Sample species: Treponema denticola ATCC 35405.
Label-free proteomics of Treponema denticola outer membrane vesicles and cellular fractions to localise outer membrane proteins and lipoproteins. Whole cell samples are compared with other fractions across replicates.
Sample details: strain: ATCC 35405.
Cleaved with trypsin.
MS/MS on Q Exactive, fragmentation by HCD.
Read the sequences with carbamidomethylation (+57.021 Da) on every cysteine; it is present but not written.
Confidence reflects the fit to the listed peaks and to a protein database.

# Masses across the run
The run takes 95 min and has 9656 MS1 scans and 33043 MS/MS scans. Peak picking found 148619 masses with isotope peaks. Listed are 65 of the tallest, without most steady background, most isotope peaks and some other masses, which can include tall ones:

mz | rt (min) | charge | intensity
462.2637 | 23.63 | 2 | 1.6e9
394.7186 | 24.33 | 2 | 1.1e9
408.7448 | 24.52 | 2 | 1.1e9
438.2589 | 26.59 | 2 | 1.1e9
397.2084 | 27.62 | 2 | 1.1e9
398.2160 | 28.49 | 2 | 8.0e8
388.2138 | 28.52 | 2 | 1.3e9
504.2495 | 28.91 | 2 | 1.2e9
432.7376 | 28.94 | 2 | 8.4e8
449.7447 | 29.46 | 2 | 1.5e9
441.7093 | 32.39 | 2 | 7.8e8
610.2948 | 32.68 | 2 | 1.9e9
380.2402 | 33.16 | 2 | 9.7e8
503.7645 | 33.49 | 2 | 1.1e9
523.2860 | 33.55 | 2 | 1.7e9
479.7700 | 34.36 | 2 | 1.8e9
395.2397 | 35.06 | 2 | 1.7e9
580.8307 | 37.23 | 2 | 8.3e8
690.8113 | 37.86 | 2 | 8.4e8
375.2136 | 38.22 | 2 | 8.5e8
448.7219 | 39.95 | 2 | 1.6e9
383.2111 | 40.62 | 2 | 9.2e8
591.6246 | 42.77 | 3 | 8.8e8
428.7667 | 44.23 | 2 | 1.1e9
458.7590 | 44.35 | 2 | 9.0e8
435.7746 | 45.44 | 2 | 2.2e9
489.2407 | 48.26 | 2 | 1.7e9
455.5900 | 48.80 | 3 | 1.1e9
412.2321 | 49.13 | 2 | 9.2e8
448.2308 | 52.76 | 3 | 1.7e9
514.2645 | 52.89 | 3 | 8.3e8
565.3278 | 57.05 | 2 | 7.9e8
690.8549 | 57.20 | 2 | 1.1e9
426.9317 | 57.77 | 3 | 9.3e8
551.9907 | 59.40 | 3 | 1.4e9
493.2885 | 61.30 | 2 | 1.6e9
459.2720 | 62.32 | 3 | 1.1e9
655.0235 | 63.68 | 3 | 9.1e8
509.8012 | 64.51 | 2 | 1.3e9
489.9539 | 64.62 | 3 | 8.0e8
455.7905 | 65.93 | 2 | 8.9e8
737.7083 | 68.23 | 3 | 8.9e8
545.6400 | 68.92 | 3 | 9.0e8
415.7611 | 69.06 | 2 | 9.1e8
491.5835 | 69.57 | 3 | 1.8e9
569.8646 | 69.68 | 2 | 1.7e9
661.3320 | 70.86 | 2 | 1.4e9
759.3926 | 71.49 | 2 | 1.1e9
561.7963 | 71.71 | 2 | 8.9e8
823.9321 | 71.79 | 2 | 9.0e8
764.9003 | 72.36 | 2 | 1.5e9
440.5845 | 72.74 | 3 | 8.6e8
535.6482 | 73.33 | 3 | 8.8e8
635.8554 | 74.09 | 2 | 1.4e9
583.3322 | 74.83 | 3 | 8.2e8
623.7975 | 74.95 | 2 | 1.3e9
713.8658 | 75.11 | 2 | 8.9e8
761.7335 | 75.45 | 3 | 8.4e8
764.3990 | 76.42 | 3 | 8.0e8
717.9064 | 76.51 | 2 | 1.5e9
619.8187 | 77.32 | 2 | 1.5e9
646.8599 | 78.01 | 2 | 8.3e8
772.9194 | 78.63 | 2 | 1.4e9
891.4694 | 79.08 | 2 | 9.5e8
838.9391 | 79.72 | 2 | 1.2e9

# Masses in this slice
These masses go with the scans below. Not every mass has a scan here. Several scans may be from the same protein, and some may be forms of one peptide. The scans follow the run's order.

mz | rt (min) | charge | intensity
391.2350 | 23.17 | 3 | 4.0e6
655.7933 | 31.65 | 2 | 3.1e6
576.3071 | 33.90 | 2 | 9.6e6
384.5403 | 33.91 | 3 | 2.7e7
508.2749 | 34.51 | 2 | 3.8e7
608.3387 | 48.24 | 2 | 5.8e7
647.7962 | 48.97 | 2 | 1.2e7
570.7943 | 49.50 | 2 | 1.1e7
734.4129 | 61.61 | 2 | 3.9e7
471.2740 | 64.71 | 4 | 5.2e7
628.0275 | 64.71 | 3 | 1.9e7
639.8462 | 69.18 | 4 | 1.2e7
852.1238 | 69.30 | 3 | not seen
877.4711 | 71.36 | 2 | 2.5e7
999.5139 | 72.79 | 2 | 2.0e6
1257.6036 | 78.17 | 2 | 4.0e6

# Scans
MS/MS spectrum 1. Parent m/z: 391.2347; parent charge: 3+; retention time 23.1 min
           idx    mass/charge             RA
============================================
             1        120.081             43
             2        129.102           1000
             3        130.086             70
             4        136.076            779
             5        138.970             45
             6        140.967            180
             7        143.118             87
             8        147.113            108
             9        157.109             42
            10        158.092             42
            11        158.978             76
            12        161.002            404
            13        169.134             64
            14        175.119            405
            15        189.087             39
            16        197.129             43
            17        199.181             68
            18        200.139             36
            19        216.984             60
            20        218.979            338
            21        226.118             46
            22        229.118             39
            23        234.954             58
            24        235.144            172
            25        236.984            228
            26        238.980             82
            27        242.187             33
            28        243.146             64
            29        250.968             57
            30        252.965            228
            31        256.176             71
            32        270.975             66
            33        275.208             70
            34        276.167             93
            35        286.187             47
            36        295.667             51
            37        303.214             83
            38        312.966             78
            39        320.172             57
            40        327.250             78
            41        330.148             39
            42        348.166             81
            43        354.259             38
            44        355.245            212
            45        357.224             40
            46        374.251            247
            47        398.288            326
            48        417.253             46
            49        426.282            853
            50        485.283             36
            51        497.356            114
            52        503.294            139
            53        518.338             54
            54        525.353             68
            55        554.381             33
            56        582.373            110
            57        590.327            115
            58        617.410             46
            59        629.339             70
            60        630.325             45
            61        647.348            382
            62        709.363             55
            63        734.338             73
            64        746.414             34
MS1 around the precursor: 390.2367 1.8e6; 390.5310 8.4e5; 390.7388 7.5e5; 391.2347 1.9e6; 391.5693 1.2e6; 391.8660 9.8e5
Fragment ions: 120.081 -> b2-NH3(2+); 157.109 -> y1-H2O; 158.092 -> y1-NH3; 175.119 -> y1; 243.146 -> y4-H2O(2+); 256.176 -> b2; 286.187 -> y2-NH3; 295.667 -> y5(2+); 303.214 -> y2; 327.250 -> a3; 355.245 -> b3; 357.224 -> y3-NH3; 374.251 -> y3; 398.288 -> a4; 426.282 -> b4; 485.283 -> y4-H2O; 497.356 -> a5; 503.294 -> y4; 525.353 -> b5; 554.381 -> a6; 582.373 -> b6; 590.327 -> y5; 629.339 -> y6-H2O; 630.325 -> y6-NH3; 647.348 -> y6; 746.414 -> y7
Peptide candidates:
1. RVVAVGSEAKR, probability 99%
Protein: Cell shape-determining protein MreB (mreB, Q73N07)

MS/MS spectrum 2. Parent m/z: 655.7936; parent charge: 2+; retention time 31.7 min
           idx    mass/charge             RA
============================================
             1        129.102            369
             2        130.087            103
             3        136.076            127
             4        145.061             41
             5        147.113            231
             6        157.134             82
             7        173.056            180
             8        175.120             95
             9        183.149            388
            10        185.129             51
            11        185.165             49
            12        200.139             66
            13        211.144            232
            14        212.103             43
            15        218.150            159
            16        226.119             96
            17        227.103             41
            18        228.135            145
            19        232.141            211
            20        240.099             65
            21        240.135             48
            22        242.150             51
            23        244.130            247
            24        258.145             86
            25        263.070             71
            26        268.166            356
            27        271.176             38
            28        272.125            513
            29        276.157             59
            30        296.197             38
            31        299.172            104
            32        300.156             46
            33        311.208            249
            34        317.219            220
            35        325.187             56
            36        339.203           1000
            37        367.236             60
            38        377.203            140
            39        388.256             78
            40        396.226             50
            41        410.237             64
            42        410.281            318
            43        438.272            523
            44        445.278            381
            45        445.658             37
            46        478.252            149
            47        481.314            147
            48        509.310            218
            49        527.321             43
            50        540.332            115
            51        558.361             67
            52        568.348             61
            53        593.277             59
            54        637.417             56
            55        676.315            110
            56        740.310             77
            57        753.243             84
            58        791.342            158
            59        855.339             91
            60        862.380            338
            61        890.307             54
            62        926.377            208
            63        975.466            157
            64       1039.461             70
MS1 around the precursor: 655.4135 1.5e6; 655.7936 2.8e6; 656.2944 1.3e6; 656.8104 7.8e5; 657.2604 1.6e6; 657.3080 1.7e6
Fragment ions: 129.102 -> y1-H2O; 130.087 -> y1-NH3; 145.061 -> a2; 147.113 -> y1; 173.056 -> b2; 244.130 -> a3; 258.145 -> y2-H2O; 272.125 -> b3; 276.157 -> y2; 300.156 -> int(IAD); 377.203 -> y3; 478.252 -> y4; 593.277 -> y5; 676.315 -> y6-CH4SO; 740.310 -> y6; 791.342 -> y7-CH4SO; 855.339 -> y7; 862.380 -> y8-CH4SO; 926.377 -> y8; 975.466 -> y9-CH4SO; 1039.461 -> y9
Peptide candidates:
1. DGVIADM[Oxidation]DTTEK, probability 99%
Protein: Cell shape-determining protein MreB (mreB, Q73N07)

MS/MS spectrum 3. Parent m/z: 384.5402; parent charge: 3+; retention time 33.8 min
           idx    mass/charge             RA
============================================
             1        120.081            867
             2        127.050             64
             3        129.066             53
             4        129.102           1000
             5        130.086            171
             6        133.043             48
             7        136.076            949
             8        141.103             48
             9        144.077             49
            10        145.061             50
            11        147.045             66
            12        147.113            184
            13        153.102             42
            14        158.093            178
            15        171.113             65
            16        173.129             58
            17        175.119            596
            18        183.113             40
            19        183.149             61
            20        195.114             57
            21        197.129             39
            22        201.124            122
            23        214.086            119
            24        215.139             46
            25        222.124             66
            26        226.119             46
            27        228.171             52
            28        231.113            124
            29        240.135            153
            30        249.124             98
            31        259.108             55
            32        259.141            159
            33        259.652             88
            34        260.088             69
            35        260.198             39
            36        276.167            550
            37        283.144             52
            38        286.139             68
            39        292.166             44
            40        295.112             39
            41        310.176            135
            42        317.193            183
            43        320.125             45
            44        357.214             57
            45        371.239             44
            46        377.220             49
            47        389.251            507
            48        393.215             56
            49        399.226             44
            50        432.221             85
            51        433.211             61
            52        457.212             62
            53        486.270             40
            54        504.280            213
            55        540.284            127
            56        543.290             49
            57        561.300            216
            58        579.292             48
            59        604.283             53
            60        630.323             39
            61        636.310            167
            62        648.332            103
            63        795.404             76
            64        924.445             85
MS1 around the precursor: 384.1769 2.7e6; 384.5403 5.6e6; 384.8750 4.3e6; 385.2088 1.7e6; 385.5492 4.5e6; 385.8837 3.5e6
Fragment ions: 120.081 -> Imm-F; 127.050 -> int(SG-H2O); 145.061 -> int(SG); 158.093 -> y1-NH3; 175.119 -> y1; 197.129 -> int(LT-H2O); 215.139 -> int(LT); 228.171 -> b2; 259.141 -> y2-NH3; 260.088 -> int(SGD); 276.167 -> y2; 286.139 -> int(GDL); 357.214 -> b3; 371.239 -> y3-H2O; 389.251 -> y3; 486.270 -> b4-H2O; 504.280 -> b4; 543.290 -> y5-H2O; 561.300 -> y5; 630.323 -> b6-H2O; 648.332 -> b6; 795.404 -> y7; 924.445 -> y8
Peptide candidates:
1. VKEFSGDLTR, probability 99%
Protein: ATP-dependent protease subunit HslV (hslV, P61478)

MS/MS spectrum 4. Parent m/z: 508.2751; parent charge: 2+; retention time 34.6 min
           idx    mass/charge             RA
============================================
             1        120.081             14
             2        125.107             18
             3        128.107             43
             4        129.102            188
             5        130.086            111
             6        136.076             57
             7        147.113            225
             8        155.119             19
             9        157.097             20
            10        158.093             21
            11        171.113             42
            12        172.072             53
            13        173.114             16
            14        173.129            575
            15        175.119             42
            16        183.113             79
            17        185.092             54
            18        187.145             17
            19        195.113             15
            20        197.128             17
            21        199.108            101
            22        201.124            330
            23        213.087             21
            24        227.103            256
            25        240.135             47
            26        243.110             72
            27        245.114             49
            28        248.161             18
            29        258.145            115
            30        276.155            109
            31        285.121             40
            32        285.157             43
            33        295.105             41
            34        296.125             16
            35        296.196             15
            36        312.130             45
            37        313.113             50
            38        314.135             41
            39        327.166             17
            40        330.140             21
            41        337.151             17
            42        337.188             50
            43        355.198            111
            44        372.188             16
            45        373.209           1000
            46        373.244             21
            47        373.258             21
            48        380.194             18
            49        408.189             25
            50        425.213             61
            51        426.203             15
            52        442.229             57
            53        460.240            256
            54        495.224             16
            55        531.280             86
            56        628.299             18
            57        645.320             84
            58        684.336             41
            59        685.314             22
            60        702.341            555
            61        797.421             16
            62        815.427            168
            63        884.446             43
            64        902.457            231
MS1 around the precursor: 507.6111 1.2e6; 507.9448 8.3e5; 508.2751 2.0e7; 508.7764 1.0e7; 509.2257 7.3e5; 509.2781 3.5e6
Fragment ions: 129.102 -> y1-H2O; 130.086 -> y1-NH3; 147.113 -> y1; 157.097 -> int(SP-CO); 171.113 -> int(IG); 172.072 -> int(GN); 173.129 -> a2; 183.113 -> b2-H2O; 185.092 -> int(SP); 199.108 -> int(PE-CO); 201.124 -> b2; 227.103 -> int(PE); 243.110 -> int(GNA); 258.145 -> y2-H2O; 276.155 -> y2; 285.157 -> int(IGN); 296.125 -> int(SPE-H2O); 296.196 -> b3-H2O; 314.135 -> int(SPE); 330.140 -> int(GNAS); 355.198 -> y3-H2O; 372.188 -> int(SIGN); 373.209 -> y3; 442.229 -> y4-H2O; 460.240 -> y4; 531.280 -> y5; 628.299 -> y6-NH3; 645.320 -> y6; 684.336 -> y7-H2O; 685.314 -> y7-NH3; 702.341 -> y7; 797.421 -> y8-H2O; 815.427 -> y8; 884.446 -> y9-H2O; 902.457 -> y9
Peptide candidates:
1. ISIGNASPEK, probability 99%
Protein: Cell shape-determining protein MreB (mreB, Q73N07)

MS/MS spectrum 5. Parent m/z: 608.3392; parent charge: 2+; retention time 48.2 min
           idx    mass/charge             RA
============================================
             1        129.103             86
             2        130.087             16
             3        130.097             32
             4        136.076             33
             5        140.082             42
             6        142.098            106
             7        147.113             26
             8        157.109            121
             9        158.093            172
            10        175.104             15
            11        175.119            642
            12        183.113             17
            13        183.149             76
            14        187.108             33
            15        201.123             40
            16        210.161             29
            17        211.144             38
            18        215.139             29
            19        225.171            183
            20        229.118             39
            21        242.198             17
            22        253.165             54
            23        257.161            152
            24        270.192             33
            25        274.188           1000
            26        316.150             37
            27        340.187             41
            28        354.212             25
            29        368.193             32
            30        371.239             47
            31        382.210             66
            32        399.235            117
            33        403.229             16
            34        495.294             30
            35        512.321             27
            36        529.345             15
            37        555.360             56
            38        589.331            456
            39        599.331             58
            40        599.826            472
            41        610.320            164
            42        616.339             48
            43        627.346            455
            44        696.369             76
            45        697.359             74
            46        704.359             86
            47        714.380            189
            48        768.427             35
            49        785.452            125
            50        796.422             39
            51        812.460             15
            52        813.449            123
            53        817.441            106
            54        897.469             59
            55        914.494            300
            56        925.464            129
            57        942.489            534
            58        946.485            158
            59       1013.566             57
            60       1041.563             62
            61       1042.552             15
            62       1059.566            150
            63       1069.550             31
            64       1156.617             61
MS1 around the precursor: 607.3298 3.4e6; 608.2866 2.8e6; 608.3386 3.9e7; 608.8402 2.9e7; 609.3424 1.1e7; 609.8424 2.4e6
Fragment ions: 157.109 -> y1-H2O; 158.093 -> y1-NH3; 175.119 -> y1; 187.108 -> int(SV); 201.123 -> int(ID-CO); 229.118 -> int(ID); 242.198 -> a2; 253.165 -> b2-NH3; 257.161 -> y2-NH3; 270.192 -> b2; 274.188 -> y2; 316.150 -> int(IDS); 371.239 -> a3; 382.210 -> b3-NH3; 399.235 -> b3; 403.229 -> y3; 495.294 -> b4-NH3; 512.321 -> b4; 589.331 -> y5; 599.331 -> p-H2O(2+); 599.826 -> p-NH3(2+); 610.320 -> b5-NH3; 627.346 -> b5; 696.369 -> b6-H2O; 697.359 -> b6-NH3; 704.359 -> y6; 714.380 -> b6; 785.452 -> a7; 796.422 -> b7-NH3; 813.449 -> b7; 817.441 -> y7; 914.494 -> a8; 925.464 -> b8-NH3; 942.489 -> b8; 946.485 -> y8; 1013.566 -> a9; 1041.563 -> b9; 1042.552 -> y9-NH3; 1059.566 -> y9
Peptide candidates:
1. RLEIDSVEVR, probability 99%
Protein: Cell shape-determining protein MreB (mreB, Q73N07)

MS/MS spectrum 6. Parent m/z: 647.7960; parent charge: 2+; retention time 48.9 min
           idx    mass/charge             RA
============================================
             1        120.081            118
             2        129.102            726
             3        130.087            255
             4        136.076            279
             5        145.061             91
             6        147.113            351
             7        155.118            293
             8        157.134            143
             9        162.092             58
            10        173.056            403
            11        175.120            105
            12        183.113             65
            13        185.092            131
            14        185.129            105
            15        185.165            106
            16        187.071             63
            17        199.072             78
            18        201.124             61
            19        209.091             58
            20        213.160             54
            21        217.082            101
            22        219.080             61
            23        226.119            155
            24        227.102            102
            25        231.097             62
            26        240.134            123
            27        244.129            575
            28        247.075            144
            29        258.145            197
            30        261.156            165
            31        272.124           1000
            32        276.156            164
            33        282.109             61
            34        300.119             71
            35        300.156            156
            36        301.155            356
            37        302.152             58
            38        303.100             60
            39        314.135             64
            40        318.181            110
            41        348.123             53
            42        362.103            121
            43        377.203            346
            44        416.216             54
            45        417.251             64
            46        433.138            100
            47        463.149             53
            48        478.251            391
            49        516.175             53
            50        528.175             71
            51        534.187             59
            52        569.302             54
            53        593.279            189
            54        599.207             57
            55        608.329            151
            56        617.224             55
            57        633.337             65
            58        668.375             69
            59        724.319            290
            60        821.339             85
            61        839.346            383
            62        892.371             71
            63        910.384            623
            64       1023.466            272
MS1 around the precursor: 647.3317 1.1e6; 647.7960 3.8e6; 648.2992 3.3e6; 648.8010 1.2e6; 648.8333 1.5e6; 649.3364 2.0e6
Compared with scan 2, the neutral mass is about 16.00 Da lighter. The peaks in common include that scan's b2, b3, y1, y2, y3, y4 and y5. Moved by the same mass: scan 2's y6 to 724.319, y7 to 839.346, y8 to 910.384, y9 to 1023.466.
Fragment ions: 129.102 -> y1-H2O; 130.087 -> y1-NH3; 145.061 -> a2; 147.113 -> y1; 157.134 -> int(IA-CO); 173.056 -> b2; 185.129 -> int(IA); 185.165 -> int(VI-CO); 187.071 -> int(AD); 199.072 -> int(DT-H2O); 213.160 -> int(VI); 217.082 -> int(DT); 219.080 -> int(DM-CO); 231.097 -> int(TE); 244.129 -> a3; 247.075 -> int(DM); 258.145 -> y2-H2O; 272.124 -> b3; 276.156 -> y2; 300.156 -> int(IAD); 348.123 -> int(MDT); 362.103 -> int(DMD); 377.203 -> y3; 433.138 -> int(ADMD); 463.149 -> int(DMDT); 478.251 -> y4; 593.279 -> y5; 724.319 -> y6; 821.339 -> y7-H2O; 839.346 -> y7; 892.371 -> y8-H2O; 910.384 -> y8; 1023.466 -> y9
Peptide candidates:
1. DGVIADMDTTEK, probability 99%
Protein: Cell shape-determining protein MreB (mreB, Q73N07)

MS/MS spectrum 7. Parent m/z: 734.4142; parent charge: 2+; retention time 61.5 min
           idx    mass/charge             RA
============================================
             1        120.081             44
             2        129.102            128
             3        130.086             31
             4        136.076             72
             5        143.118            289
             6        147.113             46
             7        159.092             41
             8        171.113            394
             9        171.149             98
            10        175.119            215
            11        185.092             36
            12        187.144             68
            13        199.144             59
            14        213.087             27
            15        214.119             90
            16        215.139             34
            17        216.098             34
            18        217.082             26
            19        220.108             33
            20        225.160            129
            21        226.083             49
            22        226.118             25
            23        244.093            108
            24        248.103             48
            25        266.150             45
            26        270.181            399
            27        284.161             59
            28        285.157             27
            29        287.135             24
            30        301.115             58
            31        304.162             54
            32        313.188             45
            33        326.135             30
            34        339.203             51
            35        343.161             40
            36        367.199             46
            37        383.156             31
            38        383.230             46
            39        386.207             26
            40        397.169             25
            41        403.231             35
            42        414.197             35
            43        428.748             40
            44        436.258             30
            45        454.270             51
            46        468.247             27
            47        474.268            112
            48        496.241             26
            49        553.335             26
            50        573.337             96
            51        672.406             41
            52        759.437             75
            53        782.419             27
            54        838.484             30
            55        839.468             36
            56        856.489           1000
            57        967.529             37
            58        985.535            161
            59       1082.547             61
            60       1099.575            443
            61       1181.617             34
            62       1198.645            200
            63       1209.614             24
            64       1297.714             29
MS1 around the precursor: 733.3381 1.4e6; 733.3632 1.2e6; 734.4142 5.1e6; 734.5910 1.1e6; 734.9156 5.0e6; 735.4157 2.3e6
Fragment ions: 143.118 -> a2; 171.113 -> b2; 171.149 -> int(VV-CO); 175.119 -> y1; 185.092 -> int(PS); 199.144 -> int(VV); 214.119 -> int(VN); 216.098 -> int(NE-CO); 226.083 -> int(NE-H2O); 244.093 -> int(NE); 266.150 -> int(PSV-H2O); 270.181 -> b3; 284.161 -> int(PSV); 287.135 -> y2-NH3; 304.162 -> y2; 313.188 -> int(VVN); 343.161 -> int(VNE); 383.230 -> int(PSVV); 386.207 -> y3-NH3; 403.231 -> y3; 428.748 -> y8(2+); 454.270 -> int(PSVVA); 474.268 -> y4; 553.335 -> int(PSVVAV); 573.337 -> y5; 672.406 -> y6; 759.437 -> y7; 838.484 -> y8-H2O; 839.468 -> y8-NH3; 856.489 -> y8; 967.529 -> y9-H2O; 985.535 -> y9; 1082.547 -> y10-NH3; 1099.575 -> y10; 1181.617 -> y11-NH3; 1198.645 -> y11; 1297.714 -> y12
Peptide candidates:
1. GIVVNEPSVVAVER, probability 99%
Protein: Cell shape-determining protein MreB (mreB, Q73N07)

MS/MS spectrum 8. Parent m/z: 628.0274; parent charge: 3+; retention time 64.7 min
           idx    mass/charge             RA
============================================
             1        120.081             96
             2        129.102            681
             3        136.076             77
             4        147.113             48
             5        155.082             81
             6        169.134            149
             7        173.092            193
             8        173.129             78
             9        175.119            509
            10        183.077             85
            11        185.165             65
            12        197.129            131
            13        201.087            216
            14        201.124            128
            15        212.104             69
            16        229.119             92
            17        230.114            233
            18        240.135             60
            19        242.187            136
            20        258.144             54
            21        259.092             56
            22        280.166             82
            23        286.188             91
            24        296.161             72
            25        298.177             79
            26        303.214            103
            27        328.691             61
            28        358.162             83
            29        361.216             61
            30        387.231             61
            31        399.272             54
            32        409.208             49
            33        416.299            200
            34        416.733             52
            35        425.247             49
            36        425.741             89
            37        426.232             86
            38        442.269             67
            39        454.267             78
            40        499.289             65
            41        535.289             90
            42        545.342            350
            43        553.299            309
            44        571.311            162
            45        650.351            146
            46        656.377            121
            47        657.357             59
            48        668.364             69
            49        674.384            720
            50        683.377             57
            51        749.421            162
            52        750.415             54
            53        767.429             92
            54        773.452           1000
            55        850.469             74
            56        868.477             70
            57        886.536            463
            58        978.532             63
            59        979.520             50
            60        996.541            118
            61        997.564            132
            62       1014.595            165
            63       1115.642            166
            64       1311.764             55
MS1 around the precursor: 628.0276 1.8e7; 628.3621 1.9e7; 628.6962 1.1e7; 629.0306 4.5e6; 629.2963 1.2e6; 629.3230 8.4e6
Fragment ions: 169.134 -> int(PV-CO); 173.092 -> a2; 173.129 -> int(VT-CO); 175.119 -> y1; 183.077 -> b2-H2O; 197.129 -> int(PV); 201.087 -> b2; 201.124 -> int(VT); 212.104 -> int(TQ-H2O); 229.119 -> int(VE); 230.114 -> int(TQ); 240.135 -> int(KE-H2O); 242.187 -> int(LK); 258.144 -> int(KE); 259.092 -> int(EE); 280.166 -> int(PVT-H2O); 286.188 -> y2-NH3; 296.161 -> b3-H2O; 298.177 -> int(PVT); 303.214 -> y2; 328.691 -> y5-H2O(2+); 358.162 -> int(VEE); 387.231 -> y6(2+); 399.272 -> y3-NH3; 416.299 -> y3; 425.741 -> b8-H2O(2+); 426.232 -> b8-NH3(2+); 442.269 -> b4; 454.267 -> int(KEPV); 499.289 -> y8-NH3(2+); 545.342 -> y4; 553.299 -> b5-H2O; 571.311 -> b5; 650.351 -> b6-H2O; 657.357 -> y5-NH3; 668.364 -> b6; 674.384 -> y5; 749.421 -> b7-H2O; 767.429 -> b7; 773.452 -> y6; 850.469 -> b8-H2O; 868.477 -> b8; 886.536 -> y7; 978.532 -> b9-H2O; 979.520 -> b9-NH3; 996.541 -> b9; 997.564 -> y8-NH3; 1014.595 -> y8; 1115.642 -> y9; 1311.764 -> y11
Peptide candidates:
1. EALKEPVTQIVEEIKR, probability 99%
Protein: Cell shape-determining protein MreB (mreB, Q73N07)

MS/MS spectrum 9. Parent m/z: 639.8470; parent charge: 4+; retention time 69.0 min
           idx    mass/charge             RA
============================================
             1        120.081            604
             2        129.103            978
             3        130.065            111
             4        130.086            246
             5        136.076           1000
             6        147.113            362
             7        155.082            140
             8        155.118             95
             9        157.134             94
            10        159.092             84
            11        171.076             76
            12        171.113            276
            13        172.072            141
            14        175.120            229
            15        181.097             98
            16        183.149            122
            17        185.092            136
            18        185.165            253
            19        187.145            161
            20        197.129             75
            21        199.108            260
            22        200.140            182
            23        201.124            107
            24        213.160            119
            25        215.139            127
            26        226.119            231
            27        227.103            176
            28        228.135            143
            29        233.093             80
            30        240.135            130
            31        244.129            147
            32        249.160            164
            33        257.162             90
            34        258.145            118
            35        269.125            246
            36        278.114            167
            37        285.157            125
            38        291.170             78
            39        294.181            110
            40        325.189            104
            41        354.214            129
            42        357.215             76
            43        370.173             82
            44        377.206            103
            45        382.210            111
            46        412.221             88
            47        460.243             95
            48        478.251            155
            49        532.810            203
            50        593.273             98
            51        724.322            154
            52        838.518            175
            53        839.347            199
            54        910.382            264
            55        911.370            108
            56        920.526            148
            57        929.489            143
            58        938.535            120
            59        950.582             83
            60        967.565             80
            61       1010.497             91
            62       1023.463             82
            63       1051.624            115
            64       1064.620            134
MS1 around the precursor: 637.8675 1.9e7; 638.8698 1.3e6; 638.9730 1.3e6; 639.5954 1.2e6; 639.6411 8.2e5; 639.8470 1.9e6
Fragment ions: 129.103 -> y1-H2O; 130.086 -> y1-NH3; 147.113 -> y1; 171.113 -> a2; 181.097 -> b2-H2O; 199.108 -> b2; 228.135 -> a3; 258.145 -> y2-H2O; 269.125 -> int(PGN); 285.157 -> int(GNI); 357.215 -> int(LKD); 370.173 -> b4; 377.206 -> y3; 382.210 -> int(PGNI); 460.243 -> y4-H2O; 478.251 -> y4; 593.273 -> y5; 724.322 -> y6; 839.347 -> y7; 910.382 -> y8; 1023.463 -> y9
Peptide candidates:
1. TPGNIVAIRPLKDGVIADMDTTEK at M+2, probability 90%
Protein: Cell shape-determining protein MreB (mreB, Q73N07)

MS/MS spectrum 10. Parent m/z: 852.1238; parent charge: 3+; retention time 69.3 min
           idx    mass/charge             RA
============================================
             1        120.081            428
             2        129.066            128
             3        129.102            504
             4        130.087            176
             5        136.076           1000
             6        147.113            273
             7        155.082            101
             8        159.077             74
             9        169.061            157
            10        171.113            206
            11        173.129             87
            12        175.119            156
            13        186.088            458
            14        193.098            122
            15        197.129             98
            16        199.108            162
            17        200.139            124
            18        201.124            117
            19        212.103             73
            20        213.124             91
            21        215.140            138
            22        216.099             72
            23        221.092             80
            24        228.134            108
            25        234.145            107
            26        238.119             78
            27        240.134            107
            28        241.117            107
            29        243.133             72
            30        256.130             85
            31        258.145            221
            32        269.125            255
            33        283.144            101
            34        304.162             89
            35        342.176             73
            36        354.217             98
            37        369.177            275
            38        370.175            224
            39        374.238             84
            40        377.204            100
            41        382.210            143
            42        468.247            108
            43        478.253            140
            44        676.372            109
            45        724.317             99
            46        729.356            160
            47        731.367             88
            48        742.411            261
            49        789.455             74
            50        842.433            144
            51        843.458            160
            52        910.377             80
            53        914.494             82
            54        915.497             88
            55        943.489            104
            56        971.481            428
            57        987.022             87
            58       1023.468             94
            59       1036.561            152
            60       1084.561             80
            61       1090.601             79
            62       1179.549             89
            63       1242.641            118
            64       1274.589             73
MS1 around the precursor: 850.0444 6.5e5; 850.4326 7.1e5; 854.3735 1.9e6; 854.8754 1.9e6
Against scan 6, the neutral mass is about 1259.77 Da heavier. The peaks in common include scan 6's y1, y3, y4, y6, y8 and y9.
Fragment ions: 129.102 -> y1-H2O; 130.087 -> y1-NH3; 147.113 -> y1; 171.113 -> a2; 199.108 -> b2; 228.134 -> a3; 238.119 -> b3-H2O; 256.130 -> b3; 258.145 -> y2-H2O; 269.125 -> int(PGN); 342.176 -> a4; 370.175 -> b4; 377.204 -> y3; 382.210 -> int(PGNI); 478.253 -> y4; 724.317 -> y6; 910.377 -> y8; 987.022 -> y18(2+); 1023.468 -> y9; 1036.561 -> y19(2+); 1179.549 -> y11
Peptide candidates:
1. TPGNIVAIRPLKDGVIADMDTTEK, probability 99%
Protein: Cell shape-determining protein MreB (mreB, Q73N07)

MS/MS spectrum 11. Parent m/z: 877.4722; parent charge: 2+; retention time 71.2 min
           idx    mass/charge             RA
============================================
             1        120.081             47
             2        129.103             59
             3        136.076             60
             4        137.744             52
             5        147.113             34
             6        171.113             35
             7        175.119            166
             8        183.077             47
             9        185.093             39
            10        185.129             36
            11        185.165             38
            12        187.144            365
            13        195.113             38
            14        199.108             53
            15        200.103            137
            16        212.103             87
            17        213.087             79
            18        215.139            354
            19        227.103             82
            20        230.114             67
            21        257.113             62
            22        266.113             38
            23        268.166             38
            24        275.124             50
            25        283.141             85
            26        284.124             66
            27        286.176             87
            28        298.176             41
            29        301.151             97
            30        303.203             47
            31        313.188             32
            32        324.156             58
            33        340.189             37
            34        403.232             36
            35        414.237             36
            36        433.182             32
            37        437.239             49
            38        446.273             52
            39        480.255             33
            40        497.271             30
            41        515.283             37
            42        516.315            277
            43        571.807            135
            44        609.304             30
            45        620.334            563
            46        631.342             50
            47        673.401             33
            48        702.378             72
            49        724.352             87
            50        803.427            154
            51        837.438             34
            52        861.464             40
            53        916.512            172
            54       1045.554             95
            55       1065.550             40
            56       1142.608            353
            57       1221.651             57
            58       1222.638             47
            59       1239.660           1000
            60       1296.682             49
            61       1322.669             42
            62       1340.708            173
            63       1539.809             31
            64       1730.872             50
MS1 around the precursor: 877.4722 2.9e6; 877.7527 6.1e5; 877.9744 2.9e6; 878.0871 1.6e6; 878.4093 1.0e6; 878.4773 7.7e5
Fragment ions: 171.113 -> int(TP-CO); 175.119 -> y1; 185.129 -> int(LA); 187.144 -> a2; 195.113 -> int(PP); 199.108 -> int(TP); 200.103 -> int(AQ); 212.103 -> int(QT-H2O); 215.139 -> b2; 227.103 -> int(PE); 230.114 -> int(QT); 268.166 -> b3-H2O; 283.141 -> int(AQT-H2O); 286.176 -> b3; 301.151 -> int(AQT); 313.188 -> int(LAQ); 324.156 -> int(PPE); 340.189 -> int(PEL); 403.232 -> y3; 414.237 -> b4; 437.239 -> int(PPEL); 497.271 -> b5-H2O; 515.283 -> b5; 516.315 -> y4; 571.807 -> y10(2+); 620.334 -> y11(2+); 631.342 -> y5; 702.378 -> y6; 803.427 -> y7; 916.512 -> y8; 1045.554 -> y9; 1142.608 -> y10; 1221.651 -> y11-H2O; 1222.638 -> y11-NH3; 1239.660 -> y11; 1340.708 -> y12; 1539.809 -> y14
Peptide candidates:
1. TLAQTPPELTADIVER, probability 99%
Protein: Cell shape-determining protein MreB (mreB, Q73N07)

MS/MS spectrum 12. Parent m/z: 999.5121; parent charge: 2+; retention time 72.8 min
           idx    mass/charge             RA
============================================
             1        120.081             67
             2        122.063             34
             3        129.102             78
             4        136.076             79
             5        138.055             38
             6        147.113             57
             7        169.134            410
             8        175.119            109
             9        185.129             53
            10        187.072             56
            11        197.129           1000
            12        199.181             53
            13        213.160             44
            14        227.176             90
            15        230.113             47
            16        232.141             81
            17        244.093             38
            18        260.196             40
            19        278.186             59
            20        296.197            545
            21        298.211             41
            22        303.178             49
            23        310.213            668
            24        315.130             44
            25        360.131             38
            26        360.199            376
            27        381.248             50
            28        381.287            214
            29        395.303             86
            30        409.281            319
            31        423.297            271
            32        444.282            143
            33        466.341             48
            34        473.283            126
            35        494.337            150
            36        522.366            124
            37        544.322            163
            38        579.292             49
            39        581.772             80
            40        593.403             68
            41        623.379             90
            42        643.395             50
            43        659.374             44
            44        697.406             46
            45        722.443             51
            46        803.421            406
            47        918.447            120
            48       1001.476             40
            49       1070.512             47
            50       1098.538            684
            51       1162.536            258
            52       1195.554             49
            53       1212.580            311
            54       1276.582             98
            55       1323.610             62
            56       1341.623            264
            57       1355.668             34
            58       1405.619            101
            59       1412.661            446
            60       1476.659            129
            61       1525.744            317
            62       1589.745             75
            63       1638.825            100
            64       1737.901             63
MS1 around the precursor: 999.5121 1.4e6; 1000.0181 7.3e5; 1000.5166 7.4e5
Fragment ions: 169.134 -> a2; 175.119 -> y1; 185.129 -> int(LA); 197.129 -> b2; 199.181 -> int(IL-CO); 213.160 -> int(VI); 227.176 -> int(IL); 232.141 -> y2; 244.093 -> int(EN); 278.186 -> b3-H2O; 296.197 -> b3; 298.211 -> int(ILA); 303.178 -> y3; 310.213 -> int(PVI); 315.130 -> int(AEN); 360.199 -> y4; 381.287 -> a4; 409.281 -> b4; 423.297 -> int(PVIL); 473.283 -> y5; 494.337 -> int(PVILA); 522.366 -> b5; 544.322 -> y6; 581.772 -> y11(2+); 593.403 -> b6; 623.379 -> int(PVILAE); 643.395 -> y7; 722.443 -> b7; 803.421 -> y8; 918.447 -> y9; 1098.538 -> y11-CH4SO; 1162.536 -> y11; 1212.580 -> y12-CH4SO; 1276.582 -> y12; 1341.623 -> y13-CH4SO; 1405.619 -> y13; 1412.661 -> y14-CH4SO; 1476.659 -> y14; 1525.744 -> b14; 1589.745 -> y15; 1638.825 -> b15; 1737.901 -> y17-CH4SO
Peptide candidates:
1. VPVILAENPM[Oxidation]DCVAIGAGR, probability 99%
Protein: Cell shape-determining protein MreB (mreB, Q73N07)

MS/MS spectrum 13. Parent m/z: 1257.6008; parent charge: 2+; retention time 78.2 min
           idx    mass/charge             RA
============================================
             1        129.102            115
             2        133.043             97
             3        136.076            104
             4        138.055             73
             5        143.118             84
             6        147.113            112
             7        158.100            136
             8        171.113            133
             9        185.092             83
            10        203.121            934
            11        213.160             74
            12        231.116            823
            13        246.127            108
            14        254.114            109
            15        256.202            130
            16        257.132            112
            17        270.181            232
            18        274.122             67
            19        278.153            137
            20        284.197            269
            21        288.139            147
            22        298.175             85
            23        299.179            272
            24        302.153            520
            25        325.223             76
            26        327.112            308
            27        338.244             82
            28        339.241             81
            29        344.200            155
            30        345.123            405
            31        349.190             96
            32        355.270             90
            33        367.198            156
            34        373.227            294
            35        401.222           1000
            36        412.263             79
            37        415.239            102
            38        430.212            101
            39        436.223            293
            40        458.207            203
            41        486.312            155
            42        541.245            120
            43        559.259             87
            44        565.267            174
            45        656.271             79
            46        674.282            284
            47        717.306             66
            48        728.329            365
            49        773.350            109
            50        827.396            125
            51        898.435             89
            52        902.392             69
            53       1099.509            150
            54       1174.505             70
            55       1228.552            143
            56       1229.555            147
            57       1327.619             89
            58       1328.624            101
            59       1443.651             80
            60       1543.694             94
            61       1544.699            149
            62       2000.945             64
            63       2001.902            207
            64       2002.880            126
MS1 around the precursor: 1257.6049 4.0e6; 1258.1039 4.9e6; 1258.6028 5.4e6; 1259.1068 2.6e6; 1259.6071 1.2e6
Fragment ions: 129.102 -> y1-H2O; 133.043 -> Imm-C(cam); 136.076 -> Imm-Y; 143.118 -> int(IG-CO); 147.113 -> y1; 171.113 -> int(IG); 185.092 -> int(PS); 203.121 -> a2; 213.160 -> int(VI); 231.116 -> b2; 246.127 -> int(CI-CO); 270.181 -> int(VIG); 274.122 -> int(CI); 278.153 -> y2; 284.197 -> int(IGI); 298.175 -> int(IPS); 327.112 -> int(PSC-H2O); 344.200 -> b3; 345.123 -> int(PSC); 349.190 -> y3; 373.227 -> a4; 401.222 -> b4; 436.223 -> y4; 458.207 -> int(IPSC); 559.259 -> int(PSCIT); 565.267 -> y5; 674.282 -> int(PSCITD); 728.329 -> y6; 827.396 -> y7; 898.435 -> y8; 1099.509 -> y10; 1228.552 -> y11; 1229.555 -> y11 iso1; 1327.619 -> y12; 1328.624 -> y12 iso1; 1543.694 -> y14; 1544.699 -> y14 iso1
Peptide candidates:
1. MVIGIPSCITDVESNAVYESAMK, probability 99%
Protein: Cell shape-determining protein MreB (mreB, Q73N07)

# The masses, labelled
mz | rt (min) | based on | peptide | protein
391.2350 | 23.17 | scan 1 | RVVAVGSEAKR | mreB
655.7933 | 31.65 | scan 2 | DGVIADM[Oxidation]DTTEK | mreB
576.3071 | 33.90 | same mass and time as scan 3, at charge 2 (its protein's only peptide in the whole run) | VKEFSGDLTR | hslV (rests on one peptide)
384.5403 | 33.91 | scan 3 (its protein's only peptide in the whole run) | VKEFSGDLTR | hslV (rests on one peptide)
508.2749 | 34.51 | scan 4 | ISIGNASPEK | mreB
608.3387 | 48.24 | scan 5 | RLEIDSVEVR | mreB
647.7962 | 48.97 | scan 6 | DGVIADMDTTEK | mreB
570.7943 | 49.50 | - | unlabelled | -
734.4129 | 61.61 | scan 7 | GIVVNEPSVVAVER | mreB
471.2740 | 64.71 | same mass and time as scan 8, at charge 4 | EALKEPVTQIVEEIKR | mreB
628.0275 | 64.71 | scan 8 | EALKEPVTQIVEEIKR | mreB
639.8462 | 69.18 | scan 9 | TPGNIVAIRPLKDGVIADMDTTEK at M+2 | mreB
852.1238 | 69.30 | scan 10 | TPGNIVAIRPLKDGVIADMDTTEK | mreB
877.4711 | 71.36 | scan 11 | TLAQTPPELTADIVER | mreB
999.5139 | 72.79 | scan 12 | VPVILAENPM[Oxidation]DCVAIGAGR | mreB
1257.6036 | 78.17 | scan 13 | MVIGIPSCITDVESNAVYESAMK | mreB

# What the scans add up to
- Scans 1, 2, 4, 5, 6, 7, 8, 9, 10, 11, 12 and 13: 10 peptides of Cell shape-determining protein MreB (mreB, Q73N07). These scans cover residues 28-41, 45-55, 60-83, 103-125, 213-222, 241-282 and 306-324 of its 344 residues.